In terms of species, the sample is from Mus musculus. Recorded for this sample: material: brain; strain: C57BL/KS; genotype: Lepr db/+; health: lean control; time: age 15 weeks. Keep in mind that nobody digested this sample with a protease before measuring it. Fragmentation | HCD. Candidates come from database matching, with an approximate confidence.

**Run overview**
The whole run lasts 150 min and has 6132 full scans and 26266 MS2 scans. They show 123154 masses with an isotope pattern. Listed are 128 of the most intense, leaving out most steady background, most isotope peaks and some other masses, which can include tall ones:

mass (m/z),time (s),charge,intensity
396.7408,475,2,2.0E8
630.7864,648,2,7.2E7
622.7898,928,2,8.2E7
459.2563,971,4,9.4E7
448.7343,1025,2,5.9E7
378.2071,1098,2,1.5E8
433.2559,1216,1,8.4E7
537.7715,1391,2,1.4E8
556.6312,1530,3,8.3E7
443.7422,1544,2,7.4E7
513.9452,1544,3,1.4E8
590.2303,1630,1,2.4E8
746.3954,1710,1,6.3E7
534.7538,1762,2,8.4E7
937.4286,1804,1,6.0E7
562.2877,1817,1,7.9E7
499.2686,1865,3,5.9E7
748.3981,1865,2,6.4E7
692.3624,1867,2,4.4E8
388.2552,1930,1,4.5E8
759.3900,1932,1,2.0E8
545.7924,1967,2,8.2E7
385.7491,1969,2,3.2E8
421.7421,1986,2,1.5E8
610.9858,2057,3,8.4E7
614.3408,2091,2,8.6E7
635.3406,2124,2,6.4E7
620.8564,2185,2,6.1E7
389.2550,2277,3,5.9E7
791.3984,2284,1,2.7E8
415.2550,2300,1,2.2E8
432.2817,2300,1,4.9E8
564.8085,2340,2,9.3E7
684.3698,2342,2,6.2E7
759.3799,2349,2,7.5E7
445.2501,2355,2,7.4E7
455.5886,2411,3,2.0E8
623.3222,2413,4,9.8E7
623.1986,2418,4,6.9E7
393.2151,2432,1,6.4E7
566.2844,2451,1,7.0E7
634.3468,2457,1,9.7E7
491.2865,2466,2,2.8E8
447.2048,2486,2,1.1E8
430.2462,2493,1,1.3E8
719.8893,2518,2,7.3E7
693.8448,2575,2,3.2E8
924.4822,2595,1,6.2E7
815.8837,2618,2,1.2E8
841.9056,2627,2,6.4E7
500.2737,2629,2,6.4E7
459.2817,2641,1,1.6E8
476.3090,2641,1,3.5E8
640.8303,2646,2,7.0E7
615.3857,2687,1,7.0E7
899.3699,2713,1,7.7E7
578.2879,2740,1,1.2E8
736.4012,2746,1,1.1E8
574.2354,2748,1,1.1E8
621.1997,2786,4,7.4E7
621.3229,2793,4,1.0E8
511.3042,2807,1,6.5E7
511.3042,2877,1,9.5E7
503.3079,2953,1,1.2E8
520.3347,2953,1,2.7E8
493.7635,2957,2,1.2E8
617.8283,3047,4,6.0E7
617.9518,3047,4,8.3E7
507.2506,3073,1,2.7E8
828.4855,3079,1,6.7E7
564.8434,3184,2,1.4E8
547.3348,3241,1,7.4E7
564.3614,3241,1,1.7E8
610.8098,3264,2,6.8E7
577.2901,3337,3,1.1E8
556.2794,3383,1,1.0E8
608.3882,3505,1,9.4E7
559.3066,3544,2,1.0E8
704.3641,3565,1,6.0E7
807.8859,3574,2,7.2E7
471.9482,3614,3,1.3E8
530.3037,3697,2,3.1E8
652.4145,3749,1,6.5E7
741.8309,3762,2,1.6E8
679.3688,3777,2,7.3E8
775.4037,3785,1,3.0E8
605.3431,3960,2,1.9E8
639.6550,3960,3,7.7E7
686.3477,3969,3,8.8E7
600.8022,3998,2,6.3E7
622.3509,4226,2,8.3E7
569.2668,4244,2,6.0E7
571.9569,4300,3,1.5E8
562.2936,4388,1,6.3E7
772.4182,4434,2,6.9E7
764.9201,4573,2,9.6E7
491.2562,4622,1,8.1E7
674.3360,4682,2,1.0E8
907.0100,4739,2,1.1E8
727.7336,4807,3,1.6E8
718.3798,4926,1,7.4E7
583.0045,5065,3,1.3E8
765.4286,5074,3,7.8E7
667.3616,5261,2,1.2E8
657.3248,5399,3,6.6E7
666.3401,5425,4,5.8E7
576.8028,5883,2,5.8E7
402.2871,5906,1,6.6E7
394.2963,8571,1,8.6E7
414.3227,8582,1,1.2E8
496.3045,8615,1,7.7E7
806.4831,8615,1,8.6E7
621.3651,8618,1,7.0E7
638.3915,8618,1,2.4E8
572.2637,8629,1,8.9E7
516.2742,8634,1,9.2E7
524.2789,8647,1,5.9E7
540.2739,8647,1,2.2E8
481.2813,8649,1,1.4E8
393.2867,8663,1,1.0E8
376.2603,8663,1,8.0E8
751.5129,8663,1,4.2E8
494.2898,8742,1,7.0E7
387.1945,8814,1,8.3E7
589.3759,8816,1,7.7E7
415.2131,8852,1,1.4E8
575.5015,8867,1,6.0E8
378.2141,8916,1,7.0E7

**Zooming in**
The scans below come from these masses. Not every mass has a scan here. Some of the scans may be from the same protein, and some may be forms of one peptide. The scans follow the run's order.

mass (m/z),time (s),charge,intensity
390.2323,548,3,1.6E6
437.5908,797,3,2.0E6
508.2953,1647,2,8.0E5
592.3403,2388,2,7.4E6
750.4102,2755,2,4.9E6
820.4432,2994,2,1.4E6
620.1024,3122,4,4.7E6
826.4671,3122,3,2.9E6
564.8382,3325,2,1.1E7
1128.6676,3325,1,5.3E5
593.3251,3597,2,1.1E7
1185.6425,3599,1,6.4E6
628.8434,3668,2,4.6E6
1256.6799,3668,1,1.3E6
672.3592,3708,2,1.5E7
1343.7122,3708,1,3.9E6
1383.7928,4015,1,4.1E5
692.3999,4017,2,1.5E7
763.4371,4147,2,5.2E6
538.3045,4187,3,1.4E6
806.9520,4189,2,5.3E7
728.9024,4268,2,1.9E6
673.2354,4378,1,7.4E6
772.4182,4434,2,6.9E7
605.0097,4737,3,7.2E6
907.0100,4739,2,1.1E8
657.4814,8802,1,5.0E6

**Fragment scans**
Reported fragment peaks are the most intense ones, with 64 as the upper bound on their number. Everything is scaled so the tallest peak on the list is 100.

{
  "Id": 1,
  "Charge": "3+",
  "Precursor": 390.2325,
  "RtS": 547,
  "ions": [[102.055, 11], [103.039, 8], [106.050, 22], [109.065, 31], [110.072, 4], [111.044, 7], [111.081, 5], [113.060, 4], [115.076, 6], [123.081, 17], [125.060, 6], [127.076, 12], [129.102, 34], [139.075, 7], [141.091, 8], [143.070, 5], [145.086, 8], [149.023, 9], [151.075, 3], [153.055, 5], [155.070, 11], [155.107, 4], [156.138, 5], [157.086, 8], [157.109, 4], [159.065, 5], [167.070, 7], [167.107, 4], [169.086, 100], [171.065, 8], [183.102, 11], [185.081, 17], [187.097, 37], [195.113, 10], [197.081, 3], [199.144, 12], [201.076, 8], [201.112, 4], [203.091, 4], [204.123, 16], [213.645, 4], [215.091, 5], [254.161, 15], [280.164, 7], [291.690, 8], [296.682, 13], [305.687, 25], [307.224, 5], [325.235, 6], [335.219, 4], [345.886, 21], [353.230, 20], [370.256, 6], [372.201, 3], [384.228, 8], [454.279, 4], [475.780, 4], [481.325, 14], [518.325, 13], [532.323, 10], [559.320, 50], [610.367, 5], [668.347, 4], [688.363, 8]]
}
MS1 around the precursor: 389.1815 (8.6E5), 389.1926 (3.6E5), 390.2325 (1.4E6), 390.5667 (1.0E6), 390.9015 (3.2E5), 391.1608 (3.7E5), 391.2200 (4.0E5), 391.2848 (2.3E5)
Fragment ions:
106.05  y1
559.32  y5
280.16  y5++
688.36  y6
254.16  b2
353.23  b3
481.33  b4
610.37  b5
305.69  b5++
475.78  b8++
532.32  b9++
335.22  b3-H2O
296.68  b5-H2O++
325.24  a3
384.23  precursor-H2O+++
454.28  internal PRSL
102.06  imm E
Peptide matches:
1. RPVKEPRSLS (99%)
Protein: ProSAAS (Pcsk1n, Q9QXV0)

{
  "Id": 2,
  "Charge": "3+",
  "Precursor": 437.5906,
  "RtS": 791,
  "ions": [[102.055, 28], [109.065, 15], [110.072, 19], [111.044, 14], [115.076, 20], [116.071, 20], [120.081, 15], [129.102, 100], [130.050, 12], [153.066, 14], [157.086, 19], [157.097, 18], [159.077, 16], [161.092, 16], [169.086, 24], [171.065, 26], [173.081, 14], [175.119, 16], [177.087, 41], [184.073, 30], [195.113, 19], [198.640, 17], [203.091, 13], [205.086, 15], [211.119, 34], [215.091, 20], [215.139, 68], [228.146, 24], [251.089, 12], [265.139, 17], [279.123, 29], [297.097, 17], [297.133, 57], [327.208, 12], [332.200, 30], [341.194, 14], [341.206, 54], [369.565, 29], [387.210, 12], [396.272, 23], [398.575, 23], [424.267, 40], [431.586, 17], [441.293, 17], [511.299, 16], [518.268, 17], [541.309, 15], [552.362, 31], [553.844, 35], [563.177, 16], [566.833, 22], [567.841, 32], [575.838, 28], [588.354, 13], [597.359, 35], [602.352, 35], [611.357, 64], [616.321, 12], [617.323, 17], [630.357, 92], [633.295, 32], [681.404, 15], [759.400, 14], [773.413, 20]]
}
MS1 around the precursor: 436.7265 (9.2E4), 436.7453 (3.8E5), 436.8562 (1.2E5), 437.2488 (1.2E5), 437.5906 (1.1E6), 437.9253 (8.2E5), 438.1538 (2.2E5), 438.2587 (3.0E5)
Fragment ions:
177.09  y2
630.36  y6
759.40  y7
228.15  b2
424.27  b4
552.36  b5
681.40  b6
341.21  b6++
511.30  b9++
567.84  b10++
611.36  b11++
159.08  y2-H2O
211.12  b2-NH3
332.20  b6-H2O++
602.35  b11-H2O++
396.27  a4
431.59  precursor-H2O+++
341.19  internal PRS
541.31  internal PRSLS
102.06  imm E
Peptide matches:
1. ARPVKEPRSLSA (99%)
Protein: ProSAAS (Pcsk1n, Q9QXV0)

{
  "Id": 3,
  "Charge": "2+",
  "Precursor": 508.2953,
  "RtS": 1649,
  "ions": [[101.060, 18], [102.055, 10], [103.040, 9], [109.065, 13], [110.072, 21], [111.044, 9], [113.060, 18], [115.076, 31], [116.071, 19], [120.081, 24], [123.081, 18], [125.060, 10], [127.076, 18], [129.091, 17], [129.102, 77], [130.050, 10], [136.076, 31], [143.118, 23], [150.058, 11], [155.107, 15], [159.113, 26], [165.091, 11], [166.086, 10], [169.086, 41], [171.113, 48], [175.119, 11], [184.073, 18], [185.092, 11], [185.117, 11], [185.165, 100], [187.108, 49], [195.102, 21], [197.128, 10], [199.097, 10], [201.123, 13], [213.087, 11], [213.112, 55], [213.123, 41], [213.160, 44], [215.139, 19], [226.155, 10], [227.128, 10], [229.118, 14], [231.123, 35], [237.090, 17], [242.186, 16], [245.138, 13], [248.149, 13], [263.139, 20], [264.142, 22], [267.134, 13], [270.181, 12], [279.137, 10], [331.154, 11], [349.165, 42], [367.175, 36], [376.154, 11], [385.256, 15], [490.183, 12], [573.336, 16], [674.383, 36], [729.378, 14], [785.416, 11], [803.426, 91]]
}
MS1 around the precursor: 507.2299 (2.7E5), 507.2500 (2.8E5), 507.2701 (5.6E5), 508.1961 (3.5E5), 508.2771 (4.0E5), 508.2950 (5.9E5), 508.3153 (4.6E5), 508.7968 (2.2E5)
Fragment ions:
175.12  y1
385.26  y3
573.34  y5
674.38  y6
803.43  y7
213.16  b2
785.42  y7-H2O
185.17  a2
102.06  imm E
Peptide matches:
1. LVETSTPLR (99%)
Protein: ProSAAS (Pcsk1n, Q9QXV0)

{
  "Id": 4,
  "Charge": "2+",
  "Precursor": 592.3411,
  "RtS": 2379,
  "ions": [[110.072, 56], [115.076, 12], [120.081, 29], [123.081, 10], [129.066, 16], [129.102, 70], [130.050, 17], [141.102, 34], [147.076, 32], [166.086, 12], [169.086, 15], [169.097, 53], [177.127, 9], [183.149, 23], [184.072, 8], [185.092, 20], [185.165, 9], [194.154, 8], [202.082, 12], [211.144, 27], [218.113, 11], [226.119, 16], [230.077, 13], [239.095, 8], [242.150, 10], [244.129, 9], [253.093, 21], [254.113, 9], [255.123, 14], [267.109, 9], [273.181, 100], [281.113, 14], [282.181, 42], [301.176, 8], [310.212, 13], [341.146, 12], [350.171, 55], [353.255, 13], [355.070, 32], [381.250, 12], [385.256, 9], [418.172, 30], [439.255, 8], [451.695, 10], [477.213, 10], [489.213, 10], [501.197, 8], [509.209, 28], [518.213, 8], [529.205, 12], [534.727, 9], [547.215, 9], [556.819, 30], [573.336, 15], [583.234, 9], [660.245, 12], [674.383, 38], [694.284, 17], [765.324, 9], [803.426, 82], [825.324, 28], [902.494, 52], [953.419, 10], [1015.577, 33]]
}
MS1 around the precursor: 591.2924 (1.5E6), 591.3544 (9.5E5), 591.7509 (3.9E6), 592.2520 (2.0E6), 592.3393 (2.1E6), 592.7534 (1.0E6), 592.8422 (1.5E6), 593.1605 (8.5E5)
Compared with scan 3, this peptide measures about 168.09 Da heavier. Shared peaks include scan 3's y3, y5, y6 and y7. Moved by the same mass: scan 3's b2 to 381.25 (b4 here).
Fragment ions:
385.26  y3
573.34  y5
674.38  y6
803.43  y7
902.49  y8
1015.58  y9
556.82  y10++
169.10  b2
282.18  b3
381.25  b4
141.10  a2
353.26  a4
310.21  internal PLV
439.26  internal PLVE
Peptide matches:
1. APLVETSTPLR (99%)
Protein: ProSAAS (Pcsk1n, Q9QXV0)

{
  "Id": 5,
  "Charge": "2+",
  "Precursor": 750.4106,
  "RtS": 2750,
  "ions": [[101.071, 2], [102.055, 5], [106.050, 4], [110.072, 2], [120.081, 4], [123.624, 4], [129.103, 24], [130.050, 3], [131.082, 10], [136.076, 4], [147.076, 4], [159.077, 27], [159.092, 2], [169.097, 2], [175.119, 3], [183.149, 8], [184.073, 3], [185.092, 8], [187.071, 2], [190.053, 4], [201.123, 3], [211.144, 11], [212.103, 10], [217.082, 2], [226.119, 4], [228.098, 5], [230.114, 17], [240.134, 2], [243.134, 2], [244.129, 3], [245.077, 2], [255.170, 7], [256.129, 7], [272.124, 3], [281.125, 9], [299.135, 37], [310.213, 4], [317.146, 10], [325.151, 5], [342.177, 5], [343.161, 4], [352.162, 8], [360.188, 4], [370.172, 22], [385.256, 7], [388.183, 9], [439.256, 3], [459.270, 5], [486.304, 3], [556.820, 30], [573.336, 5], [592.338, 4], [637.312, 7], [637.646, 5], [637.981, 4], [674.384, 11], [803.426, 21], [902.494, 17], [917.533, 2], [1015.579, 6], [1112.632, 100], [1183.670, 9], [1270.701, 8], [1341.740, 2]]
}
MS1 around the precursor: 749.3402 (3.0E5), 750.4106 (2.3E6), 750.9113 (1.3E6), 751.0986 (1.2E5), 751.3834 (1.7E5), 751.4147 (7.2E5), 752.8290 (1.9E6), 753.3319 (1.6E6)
Against scan 4, this peptide measures about 316.14 Da heavier. The peaks in common include scan 4's y3, y5, y6, y7, y8, y9 and y10++.
Fragment ions:
175.12  y1
385.26  y3
486.30  y4
573.34  y5
674.38  y6
803.43  y7
902.49  y8
1015.58  y9
1112.63  y10
556.82  y10++
1183.67  y11
592.34  y11++
1270.70  y12
1341.74  y13
159.08  b2
230.11  b3
317.15  b4
388.18  b5
212.10  b3-H2O
299.14  b4-H2O
370.17  b5-H2O
131.08  a2
360.19  a5
169.10  internal AP
183.15  internal PL-CO
211.14  internal PL
256.13  internal SAP
310.21  internal PLV
439.26  internal PLVE
102.06  imm E
Peptide matches:
1. SAASAPLVETSTPLR (99%)
Protein: ProSAAS (Pcsk1n, Q9QXV0)

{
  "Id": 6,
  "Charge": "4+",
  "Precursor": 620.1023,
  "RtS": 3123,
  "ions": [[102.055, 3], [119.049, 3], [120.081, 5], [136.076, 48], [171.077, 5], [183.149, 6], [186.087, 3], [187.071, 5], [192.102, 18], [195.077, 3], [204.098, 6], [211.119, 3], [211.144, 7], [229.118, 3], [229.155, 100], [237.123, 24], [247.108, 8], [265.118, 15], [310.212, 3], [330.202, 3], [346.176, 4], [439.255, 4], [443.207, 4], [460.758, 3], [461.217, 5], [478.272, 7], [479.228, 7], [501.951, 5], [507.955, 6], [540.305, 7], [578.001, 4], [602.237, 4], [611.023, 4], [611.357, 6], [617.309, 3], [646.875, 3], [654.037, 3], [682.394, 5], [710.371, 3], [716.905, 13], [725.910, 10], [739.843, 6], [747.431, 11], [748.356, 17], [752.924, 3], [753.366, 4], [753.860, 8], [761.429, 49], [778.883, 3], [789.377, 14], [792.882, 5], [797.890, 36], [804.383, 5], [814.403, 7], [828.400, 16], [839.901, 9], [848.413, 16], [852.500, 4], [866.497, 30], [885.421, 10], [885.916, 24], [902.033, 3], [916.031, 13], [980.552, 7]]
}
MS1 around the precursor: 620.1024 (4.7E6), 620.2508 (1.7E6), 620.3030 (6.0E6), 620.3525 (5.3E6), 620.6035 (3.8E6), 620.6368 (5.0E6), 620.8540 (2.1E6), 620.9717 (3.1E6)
Fragment ions:
229.16  y2
330.20  y3
611.36  b11++
646.88  b12++
682.39  b13++
725.91  b14++
761.43  b15++
507.96  b15+++
540.31  b16+++
866.50  b17++
578.00  b17+++
916.03  b18++
611.02  b18+++
980.55  b19++
654.04  b19+++
211.14  y2-H2O
211.12  b2-NH3
716.91  b14-H2O++
310.21  internal PLV
439.26  internal PLVE
102.06  imm E
Peptide matches:
1. ARPVKEPRSLSAASAPLVETSTPL (90%)
Protein: ProSAAS (Pcsk1n, Q9QXV0)

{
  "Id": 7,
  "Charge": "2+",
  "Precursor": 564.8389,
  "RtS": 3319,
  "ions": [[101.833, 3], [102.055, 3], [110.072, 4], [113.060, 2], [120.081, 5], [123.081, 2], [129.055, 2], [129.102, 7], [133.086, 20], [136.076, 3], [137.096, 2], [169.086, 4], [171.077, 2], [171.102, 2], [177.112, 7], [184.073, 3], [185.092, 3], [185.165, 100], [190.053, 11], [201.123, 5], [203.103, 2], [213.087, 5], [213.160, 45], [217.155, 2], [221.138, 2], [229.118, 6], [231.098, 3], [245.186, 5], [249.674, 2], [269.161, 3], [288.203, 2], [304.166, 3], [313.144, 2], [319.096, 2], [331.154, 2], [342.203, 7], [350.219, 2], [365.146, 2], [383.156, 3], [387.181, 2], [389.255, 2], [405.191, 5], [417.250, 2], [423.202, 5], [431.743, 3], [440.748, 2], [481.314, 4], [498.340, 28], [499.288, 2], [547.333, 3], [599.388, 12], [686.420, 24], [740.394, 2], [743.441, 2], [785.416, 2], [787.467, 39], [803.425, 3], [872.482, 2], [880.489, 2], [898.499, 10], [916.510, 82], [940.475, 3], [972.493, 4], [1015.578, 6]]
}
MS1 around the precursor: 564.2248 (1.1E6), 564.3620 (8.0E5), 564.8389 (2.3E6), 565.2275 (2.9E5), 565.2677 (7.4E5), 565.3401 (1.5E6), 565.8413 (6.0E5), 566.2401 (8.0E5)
Relative to scan 3, the neutral mass is about 113.09 Da heavier. Recurring here: scan 3's b2. Moved by the same mass: scan 3's y1 to 288.20 (y2 here), y3 to 498.34 (y4 here), y5 to 686.42 (y6 here), y6 to 787.47 (y7 here), y7 to 916.51 (y8 here).
Fragment ions:
288.20  y2
498.34  y4
599.39  y5
686.42  y6
787.47  y7
916.51  y8
1015.58  y9
213.16  b2
342.20  b3
499.29  b9++
481.31  y4-NH3
898.50  y8-H2O
185.17  a2
201.12  internal VE-CO
203.10  internal ET-CO
213.09  internal ET-H2O
229.12  internal VE
231.10  internal ET
102.06  imm E
Peptide matches:
1. LVETSTPLRL (99%)
Protein: ProSAAS (Pcsk1n, Q9QXV0)

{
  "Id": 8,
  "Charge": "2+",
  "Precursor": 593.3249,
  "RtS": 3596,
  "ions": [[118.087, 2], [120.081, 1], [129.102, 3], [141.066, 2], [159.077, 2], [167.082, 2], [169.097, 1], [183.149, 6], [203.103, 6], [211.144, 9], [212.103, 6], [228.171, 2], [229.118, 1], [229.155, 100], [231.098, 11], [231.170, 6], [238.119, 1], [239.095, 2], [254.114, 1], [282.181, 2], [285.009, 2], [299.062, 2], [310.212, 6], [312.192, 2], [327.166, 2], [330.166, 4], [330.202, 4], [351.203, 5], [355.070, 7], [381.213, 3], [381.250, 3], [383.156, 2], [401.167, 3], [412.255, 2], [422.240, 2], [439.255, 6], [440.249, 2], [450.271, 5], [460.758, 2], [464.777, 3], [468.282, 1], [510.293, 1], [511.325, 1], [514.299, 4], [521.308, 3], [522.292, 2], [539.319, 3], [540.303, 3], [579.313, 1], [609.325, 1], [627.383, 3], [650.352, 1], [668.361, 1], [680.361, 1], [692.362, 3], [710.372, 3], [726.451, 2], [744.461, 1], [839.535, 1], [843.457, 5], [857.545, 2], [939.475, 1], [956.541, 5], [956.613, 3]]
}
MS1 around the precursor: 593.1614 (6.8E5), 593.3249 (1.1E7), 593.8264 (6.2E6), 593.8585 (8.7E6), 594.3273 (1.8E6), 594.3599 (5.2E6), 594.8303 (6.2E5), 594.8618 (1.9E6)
Fragment ions:
229.16  y2
330.20  y3
159.08  b2
327.17  b4
440.25  b5
539.32  b6
668.36  b7
211.14  y2-H2O
312.19  y3-H2O
141.07  b2-H2O
212.10  b3-H2O
422.24  b5-H2O
521.31  b6-H2O
650.35  b7-H2O
939.48  b10-H2O
412.26  a5
511.33  a6
169.10  internal AP
203.10  internal ET-CO
229.12  internal VE
231.10  internal ET
282.18  internal APL
310.21  internal PLV
330.17  internal VET
381.25  internal APLV
439.26  internal PLVE
540.30  internal PLVET
Peptide matches:
1. ASAPLVETSTPL (99%)
Protein: ProSAAS (Pcsk1n, Q9QXV0)

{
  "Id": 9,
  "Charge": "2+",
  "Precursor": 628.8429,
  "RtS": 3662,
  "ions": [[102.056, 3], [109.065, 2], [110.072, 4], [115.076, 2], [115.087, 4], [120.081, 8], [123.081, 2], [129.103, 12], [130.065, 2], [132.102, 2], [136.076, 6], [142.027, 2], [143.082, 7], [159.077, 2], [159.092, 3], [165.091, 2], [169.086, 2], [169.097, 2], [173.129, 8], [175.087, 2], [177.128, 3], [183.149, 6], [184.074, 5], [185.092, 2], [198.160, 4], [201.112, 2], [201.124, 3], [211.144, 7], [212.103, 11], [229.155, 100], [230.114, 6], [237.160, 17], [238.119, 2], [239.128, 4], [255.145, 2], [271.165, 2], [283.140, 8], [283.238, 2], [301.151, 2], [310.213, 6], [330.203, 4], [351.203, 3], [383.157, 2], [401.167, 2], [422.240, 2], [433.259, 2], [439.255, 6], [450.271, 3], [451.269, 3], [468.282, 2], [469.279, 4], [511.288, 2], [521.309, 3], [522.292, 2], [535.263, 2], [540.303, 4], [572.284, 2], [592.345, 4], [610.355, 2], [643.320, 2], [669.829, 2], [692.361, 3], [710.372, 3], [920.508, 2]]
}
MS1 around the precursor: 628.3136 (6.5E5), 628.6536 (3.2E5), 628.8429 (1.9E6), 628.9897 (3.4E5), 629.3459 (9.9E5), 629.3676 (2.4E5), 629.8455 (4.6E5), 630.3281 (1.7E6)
Relative to scan 8, this peptide measures about 71.04 Da heavier. Recurring here: scan 8's y2 and y3. Shifted by that mass: scan 8's b2 to 230.11 (b3 here), b5 to 511.29 (b6 here), b6 to 610.36 (b7 here).
Fragment ions:
132.10  y1
229.16  y2
330.20  y3
143.08  b2
230.11  b3
301.15  b4
511.29  b6
610.36  b7
211.14  y2-H2O
212.10  b3-H2O
283.14  b4-H2O
592.35  b7-H2O
115.09  a2
159.08  internal AS
169.10  internal AP
310.21  internal PLV
439.26  internal PLVE
540.30  internal PLVET
102.06  imm E
Peptide matches:
1. AASAPLVETSTPL (99%)
Protein: ProSAAS (Pcsk1n, Q9QXV0)

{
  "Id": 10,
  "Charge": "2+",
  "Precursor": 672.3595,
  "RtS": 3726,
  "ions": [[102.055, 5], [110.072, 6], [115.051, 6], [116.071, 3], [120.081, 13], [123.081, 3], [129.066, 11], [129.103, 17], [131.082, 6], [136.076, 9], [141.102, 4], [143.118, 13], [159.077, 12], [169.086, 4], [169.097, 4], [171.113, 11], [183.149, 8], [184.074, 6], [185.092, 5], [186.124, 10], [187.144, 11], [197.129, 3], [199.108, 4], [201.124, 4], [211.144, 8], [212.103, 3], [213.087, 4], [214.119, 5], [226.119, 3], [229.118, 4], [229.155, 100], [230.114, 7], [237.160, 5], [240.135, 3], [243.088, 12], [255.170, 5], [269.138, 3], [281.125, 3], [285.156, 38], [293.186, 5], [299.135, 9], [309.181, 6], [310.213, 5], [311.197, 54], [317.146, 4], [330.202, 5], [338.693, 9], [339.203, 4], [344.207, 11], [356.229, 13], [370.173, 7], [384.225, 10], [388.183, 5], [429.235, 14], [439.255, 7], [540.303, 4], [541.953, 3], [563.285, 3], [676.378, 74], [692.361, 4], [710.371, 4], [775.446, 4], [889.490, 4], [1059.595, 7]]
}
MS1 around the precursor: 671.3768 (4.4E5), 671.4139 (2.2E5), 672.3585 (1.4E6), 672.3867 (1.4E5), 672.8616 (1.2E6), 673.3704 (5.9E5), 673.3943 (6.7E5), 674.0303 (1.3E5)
Against scan 9, the neutral mass is about 87.03 Da heavier. The peaks in common include scan 9's y2 and y3. Moved by the same mass: that scan's b2 to 230.11 (b3 here), b3 to 317.15 (b4 here), b4 to 388.18 (b5 here).
Fragment ions:
229.16  y2
330.20  y3
159.08  b2
230.11  b3
317.15  b4
388.18  b5
211.14  y2-H2O
212.10  b3-H2O
299.14  b4-H2O
370.17  b5-H2O
131.08  a2
310.21  internal PLV
439.26  internal PLVE
540.30  internal PLVET
102.06  imm E
Peptide matches:
1. SAASAPLVETSTPL (90%)
Protein: ProSAAS (Pcsk1n, Q9QXV0)

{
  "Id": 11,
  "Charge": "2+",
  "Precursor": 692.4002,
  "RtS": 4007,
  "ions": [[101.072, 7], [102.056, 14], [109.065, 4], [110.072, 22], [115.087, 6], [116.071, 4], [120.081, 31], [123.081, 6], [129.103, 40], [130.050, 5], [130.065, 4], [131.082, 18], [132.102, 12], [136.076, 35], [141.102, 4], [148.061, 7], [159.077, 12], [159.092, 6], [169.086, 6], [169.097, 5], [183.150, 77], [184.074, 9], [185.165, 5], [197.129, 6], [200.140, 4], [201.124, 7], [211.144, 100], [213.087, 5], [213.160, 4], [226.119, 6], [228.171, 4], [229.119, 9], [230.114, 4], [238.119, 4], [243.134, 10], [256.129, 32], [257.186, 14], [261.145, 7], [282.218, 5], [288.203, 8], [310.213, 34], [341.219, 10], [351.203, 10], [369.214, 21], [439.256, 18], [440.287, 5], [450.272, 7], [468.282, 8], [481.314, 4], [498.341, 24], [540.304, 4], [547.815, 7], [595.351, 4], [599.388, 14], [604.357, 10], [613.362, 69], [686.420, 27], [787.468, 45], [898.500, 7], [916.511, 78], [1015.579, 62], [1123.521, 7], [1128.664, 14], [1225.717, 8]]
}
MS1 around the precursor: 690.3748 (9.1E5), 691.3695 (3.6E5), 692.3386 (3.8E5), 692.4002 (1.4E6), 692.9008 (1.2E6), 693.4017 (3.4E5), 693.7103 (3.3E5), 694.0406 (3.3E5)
Against scan 7, the neutral mass is about 255.12 Da heavier. The peaks in common include that scan's y2, y4, y5, y6, y7, y8 and y9. Shifted by that mass: that scan's b2 to 468.28 (b5 here).
Fragment ions:
132.10  y1
288.20  y2
498.34  y4
599.39  y5
686.42  y6
787.47  y7
916.51  y8
1015.58  y9
1128.66  y10
1225.72  y11
613.36  y11++
159.08  b2
256.13  b3
369.21  b4
468.28  b5
481.31  y4-NH3
898.50  y8-H2O
604.36  y11-H2O++
238.12  b3-H2O
351.20  b4-H2O
450.27  b5-H2O
131.08  a2
341.22  a4
440.29  a5
141.10  internal AP-CO
169.10  internal AP
183.15  internal PL-CO
185.17  internal LV-CO
201.12  internal VE-CO
211.14  internal PL
213.16  internal LV
229.12  internal VE
310.21  internal PLV
439.26  internal PLVE
540.30  internal PLVET
102.06  imm E
Peptide matches:
1. SAPLVETSTPLRL (99%)
Protein: ProSAAS (Pcsk1n, Q9QXV0)

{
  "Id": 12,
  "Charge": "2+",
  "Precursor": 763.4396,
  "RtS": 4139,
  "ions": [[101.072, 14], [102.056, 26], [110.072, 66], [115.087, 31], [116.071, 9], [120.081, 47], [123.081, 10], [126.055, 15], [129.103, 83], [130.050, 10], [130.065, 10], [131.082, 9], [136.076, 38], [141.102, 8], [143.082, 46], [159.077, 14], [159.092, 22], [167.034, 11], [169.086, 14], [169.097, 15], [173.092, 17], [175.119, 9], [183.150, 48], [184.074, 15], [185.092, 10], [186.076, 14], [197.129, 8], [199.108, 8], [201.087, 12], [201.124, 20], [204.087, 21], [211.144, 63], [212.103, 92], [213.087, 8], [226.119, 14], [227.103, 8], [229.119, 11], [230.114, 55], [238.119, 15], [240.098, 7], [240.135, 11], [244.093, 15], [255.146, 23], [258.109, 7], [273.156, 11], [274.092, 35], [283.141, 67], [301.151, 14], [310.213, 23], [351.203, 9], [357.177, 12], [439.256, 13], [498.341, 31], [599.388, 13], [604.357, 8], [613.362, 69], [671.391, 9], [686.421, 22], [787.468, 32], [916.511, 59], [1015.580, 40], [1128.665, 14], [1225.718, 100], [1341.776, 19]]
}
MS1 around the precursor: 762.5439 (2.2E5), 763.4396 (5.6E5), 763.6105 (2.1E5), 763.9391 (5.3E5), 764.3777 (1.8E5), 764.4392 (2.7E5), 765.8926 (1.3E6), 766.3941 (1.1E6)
Compared with scan 11, the neutral mass is about 142.08 Da heavier. The peaks in common include scan 11's y5, y6, y7, y8, y9, y10, y11 and y11++. Moved by the same mass: scan 11's b2 to 301.15 (b4 here).
Fragment ions:
498.34  y4
599.39  y5
686.42  y6
787.47  y7
916.51  y8
1015.58  y9
1128.67  y10
1225.72  y11
613.36  y11++
143.08  b2
230.11  b3
301.15  b4
604.36  y11-H2O++
212.10  b3-H2O
283.14  b4-H2O
115.09  a2
273.16  a4
131.08  internal AS-CO
141.10  internal AP-CO
159.08  internal AS
169.10  internal AP
183.15  internal PL-CO
199.11  internal TP
201.12  internal VE-CO
211.14  internal PL
229.12  internal VE
310.21  internal PLV
439.26  internal PLVE
102.06  imm E
Peptide matches:
1. AASAPLVETSTPLRL (99%)
Protein: ProSAAS (Pcsk1n, Q9QXV0)

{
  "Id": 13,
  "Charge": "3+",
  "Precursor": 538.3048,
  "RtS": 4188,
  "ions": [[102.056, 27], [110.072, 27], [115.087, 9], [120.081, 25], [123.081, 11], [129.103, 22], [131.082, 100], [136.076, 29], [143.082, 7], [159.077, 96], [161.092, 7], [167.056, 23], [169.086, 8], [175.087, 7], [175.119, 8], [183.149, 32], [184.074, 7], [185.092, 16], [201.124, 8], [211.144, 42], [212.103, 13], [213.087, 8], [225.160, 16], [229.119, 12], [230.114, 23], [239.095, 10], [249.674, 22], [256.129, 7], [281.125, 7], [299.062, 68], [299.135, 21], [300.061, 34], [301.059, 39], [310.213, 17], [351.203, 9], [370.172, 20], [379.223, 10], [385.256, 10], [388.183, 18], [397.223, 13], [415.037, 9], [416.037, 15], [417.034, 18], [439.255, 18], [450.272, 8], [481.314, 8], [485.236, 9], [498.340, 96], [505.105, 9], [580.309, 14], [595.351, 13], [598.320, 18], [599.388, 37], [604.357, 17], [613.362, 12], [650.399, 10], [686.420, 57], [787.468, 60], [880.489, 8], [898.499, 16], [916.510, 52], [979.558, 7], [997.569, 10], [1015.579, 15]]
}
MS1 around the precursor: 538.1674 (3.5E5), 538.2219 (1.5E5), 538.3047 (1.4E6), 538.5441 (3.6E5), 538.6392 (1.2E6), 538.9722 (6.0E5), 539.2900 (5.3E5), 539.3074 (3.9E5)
Compared with scan 12, the neutral mass is about 87.03 Da heavier. Recurring here: that scan's y4, y5, y6, y7, y8, y9 and y11++. Moved by the same mass: scan 12's b2 to 230.11 (b3 here), b4 to 388.18 (b5 here).
Fragment ions:
498.34  y4
249.67  y4++
599.39  y5
686.42  y6
787.47  y7
916.51  y8
1015.58  y9
613.36  y11++
159.08  b2
230.11  b3
388.18  b5
485.24  b6
598.32  b7
481.31  y4-NH3
898.50  y8-H2O
997.57  y9-H2O
604.36  y11-H2O++
212.10  b3-H2O
299.14  b4-H2O
370.17  b5-H2O
580.31  b7-H2O
131.08  a2
115.09  internal AA-CO
143.08  internal AA
183.15  internal PL-CO
201.12  internal VE-CO
211.14  internal PL
229.12  internal VE
256.13  internal SAP
310.21  internal PLV
439.26  internal PLVE
102.06  imm E
Peptide matches:
1. SAASAPLVETSTPLRL (99%)
Protein: ProSAAS (Pcsk1n, Q9QXV0)

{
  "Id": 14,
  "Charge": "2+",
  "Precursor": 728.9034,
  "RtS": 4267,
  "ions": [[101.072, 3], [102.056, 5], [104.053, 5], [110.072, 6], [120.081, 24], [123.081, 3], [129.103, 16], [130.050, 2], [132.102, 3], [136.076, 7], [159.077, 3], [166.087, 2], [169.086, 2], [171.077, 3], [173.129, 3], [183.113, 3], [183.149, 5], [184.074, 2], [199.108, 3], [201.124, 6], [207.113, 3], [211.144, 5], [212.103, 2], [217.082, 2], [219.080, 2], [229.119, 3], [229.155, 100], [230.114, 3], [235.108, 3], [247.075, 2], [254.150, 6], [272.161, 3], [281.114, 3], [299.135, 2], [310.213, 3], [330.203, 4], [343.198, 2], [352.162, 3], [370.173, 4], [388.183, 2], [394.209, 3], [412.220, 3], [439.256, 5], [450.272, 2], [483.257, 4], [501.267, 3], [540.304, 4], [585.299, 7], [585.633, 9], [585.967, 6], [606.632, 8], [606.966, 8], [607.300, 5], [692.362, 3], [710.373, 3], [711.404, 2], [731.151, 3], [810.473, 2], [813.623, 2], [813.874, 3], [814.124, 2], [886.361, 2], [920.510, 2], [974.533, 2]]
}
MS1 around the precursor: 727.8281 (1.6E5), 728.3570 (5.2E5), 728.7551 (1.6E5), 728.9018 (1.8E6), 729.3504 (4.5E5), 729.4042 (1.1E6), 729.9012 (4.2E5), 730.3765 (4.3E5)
Against scan 10, this peptide measures about 113.09 Da heavier. Recurring here: that scan's y2 and y3. Moved by the same mass: that scan's b2 to 272.16 (b3 here), b3 to 343.20 (b4 here), b5 to 501.27 (b6 here).
Fragment ions:
132.10  y1
229.16  y2
330.20  y3
201.12  b2
272.16  b3
343.20  b4
501.27  b6
711.40  b8
810.47  b9
211.14  y2-H2O
183.11  b2-H2O
254.15  b3-H2O
412.22  b5-H2O
483.26  b6-H2O
173.13  a2
159.08  internal SA
199.11  internal TP
212.10  internal SAA-H2O
229.12  internal VE
230.11  internal SAA
310.21  internal PLV
439.26  internal PLVE
540.30  internal PLVET
102.06  imm E
Peptide matches:
1. LSAASAPLVETSTPL (99%)
Protein: ProSAAS (Pcsk1n, Q9QXV0)

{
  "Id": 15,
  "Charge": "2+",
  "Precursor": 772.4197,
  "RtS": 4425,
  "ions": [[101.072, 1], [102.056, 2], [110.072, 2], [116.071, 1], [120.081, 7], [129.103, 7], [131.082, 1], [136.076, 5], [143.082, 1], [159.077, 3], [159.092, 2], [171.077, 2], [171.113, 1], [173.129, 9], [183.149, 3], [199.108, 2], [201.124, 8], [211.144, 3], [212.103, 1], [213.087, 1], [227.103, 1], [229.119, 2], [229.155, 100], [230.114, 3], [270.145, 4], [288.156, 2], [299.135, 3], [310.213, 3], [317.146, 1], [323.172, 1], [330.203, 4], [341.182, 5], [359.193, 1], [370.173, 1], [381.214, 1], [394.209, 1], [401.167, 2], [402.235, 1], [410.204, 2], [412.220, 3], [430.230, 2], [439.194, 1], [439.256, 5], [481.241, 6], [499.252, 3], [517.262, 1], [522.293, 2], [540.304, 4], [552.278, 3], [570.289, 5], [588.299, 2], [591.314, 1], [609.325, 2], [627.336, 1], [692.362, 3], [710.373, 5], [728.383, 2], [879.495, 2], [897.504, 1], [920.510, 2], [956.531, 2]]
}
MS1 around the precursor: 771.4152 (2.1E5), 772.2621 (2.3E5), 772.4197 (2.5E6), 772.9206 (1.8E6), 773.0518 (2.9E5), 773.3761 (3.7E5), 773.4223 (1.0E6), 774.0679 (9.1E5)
Relative to scan 14, the neutral mass is about 87.03 Da heavier. The peaks in common include that scan's y2 and y3. Moved by the same mass: that scan's b2 to 288.16 (b3 here), b3 to 359.19 (b4 here), b4 to 430.23 (b5 here), b6 to 588.30 (b7 here), b9 to 897.50 (b10 here).
Fragment ions:
229.16  y2
330.20  y3
956.53  y9
201.12  b2
288.16  b3
359.19  b4
430.23  b5
517.26  b6
588.30  b7
897.50  b10
211.14  y2-H2O
728.38  y7-H2O
270.15  b3-H2O
341.18  b4-H2O
412.22  b5-H2O
499.25  b6-H2O
570.29  b7-H2O
879.50  b10-H2O
173.13  a2
402.24  a5
131.08  internal SA-CO
143.08  internal AA
159.08  internal SA
171.11  internal TP-CO
199.11  internal TP
212.10  internal SAA-H2O
229.12  internal VE
230.11  internal SAA
310.21  internal PLV
317.15  internal SAAS
439.26  internal PLVE
540.30  internal PLVET
627.34  internal PLVETS
102.06  imm E
Peptide matches:
1. SLSAASAPLVETSTPL (99%)
Protein: ProSAAS (Pcsk1n, Q9QXV0)

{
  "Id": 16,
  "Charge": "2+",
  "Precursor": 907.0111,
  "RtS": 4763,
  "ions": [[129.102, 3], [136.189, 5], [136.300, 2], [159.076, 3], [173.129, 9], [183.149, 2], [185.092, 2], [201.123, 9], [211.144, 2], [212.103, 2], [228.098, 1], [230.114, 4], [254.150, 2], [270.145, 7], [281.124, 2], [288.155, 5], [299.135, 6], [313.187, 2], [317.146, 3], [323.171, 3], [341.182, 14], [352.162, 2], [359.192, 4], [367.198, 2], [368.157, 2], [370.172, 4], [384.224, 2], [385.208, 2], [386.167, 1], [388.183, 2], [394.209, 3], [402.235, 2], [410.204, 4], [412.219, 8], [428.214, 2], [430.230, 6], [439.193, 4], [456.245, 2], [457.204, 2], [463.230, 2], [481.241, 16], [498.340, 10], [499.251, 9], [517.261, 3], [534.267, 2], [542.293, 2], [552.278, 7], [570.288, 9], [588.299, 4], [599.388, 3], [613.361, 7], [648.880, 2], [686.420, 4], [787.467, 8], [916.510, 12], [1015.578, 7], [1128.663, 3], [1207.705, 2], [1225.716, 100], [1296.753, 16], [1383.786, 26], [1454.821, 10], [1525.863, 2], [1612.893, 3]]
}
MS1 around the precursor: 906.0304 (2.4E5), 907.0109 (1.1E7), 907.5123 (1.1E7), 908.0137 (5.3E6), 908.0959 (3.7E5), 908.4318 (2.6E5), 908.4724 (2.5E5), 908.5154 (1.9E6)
Compared with scan 13, this peptide measures about 200.12 Da heavier. Shared peaks include scan 13's y4, y5, y6, y7, y8, y9 and y11++. Moved by the same mass: scan 13's b2 to 359.19 (b4 here), b3 to 430.23 (b5 here), b5 to 588.30 (b7 here).
Fragment ions:
498.34  y4
599.39  y5
686.42  y6
787.47  y7
916.51  y8
1015.58  y9
1128.66  y10
1225.72  y11
613.36  y11++
1296.75  y12
648.88  y12++
1383.79  y13
1454.82  y14
1525.86  y15
1612.89  y16
201.12  b2
288.16  b3
359.19  b4
430.23  b5
517.26  b6
588.30  b7
1207.71  y11-H2O
270.15  b3-H2O
341.18  b4-H2O
412.22  b5-H2O
499.25  b6-H2O
570.29  b7-H2O
173.13  a2
402.24  a5
159.08  internal SA
183.15  internal PL-CO
211.14  internal PL
212.10  internal SAA-H2O
230.11  internal SAA
317.15  internal SAAS
Peptide matches:
1. SLSAASAPLVETSTPLRL (99%)
Protein: ProSAAS (Pcsk1n, Q9QXV0)

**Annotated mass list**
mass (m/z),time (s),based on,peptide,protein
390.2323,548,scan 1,RPVKEPRSLS,Pcsk1n
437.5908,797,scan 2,ARPVKEPRSLSA,Pcsk1n
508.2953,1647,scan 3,LVETSTPLR,Pcsk1n
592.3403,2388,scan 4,APLVETSTPLR,Pcsk1n
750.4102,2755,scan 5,SAASAPLVETSTPLR,Pcsk1n
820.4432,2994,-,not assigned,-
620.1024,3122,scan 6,ARPVKEPRSLSAASAPLVETSTPL,Pcsk1n
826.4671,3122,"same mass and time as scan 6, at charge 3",ARPVKEPRSLSAASAPLVETSTPL,Pcsk1n
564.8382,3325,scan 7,LVETSTPLRL,Pcsk1n
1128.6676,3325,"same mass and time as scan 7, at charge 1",LVETSTPLRL,Pcsk1n
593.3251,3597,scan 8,ASAPLVETSTPL,Pcsk1n
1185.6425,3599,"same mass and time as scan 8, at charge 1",ASAPLVETSTPL,Pcsk1n
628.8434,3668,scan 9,AASAPLVETSTPL,Pcsk1n
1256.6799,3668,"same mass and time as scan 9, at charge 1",AASAPLVETSTPL,Pcsk1n
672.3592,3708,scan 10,SAASAPLVETSTPL,Pcsk1n
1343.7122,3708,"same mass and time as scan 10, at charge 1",SAASAPLVETSTPL,Pcsk1n
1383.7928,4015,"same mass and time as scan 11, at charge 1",SAPLVETSTPLRL,Pcsk1n
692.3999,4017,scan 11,SAPLVETSTPLRL,Pcsk1n
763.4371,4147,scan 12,AASAPLVETSTPLRL,Pcsk1n
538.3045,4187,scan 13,SAASAPLVETSTPLRL,Pcsk1n
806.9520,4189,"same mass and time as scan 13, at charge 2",SAASAPLVETSTPLRL,Pcsk1n
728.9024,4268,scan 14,LSAASAPLVETSTPL,Pcsk1n
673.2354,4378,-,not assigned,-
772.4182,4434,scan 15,SLSAASAPLVETSTPL,Pcsk1n
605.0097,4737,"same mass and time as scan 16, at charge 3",SLSAASAPLVETSTPLRL,Pcsk1n
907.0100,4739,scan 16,SLSAASAPLVETSTPLRL,Pcsk1n
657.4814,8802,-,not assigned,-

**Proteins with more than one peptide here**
- Scans 1, 2, 3, 4, 5, 6, 7, 8, 9, 10, 11, 12, 13, 14, 15 and 16: 16 peptides of ProSAAS (Pcsk1n, Q9QXV0). These scans cover residues 34-59 of its 258 residues.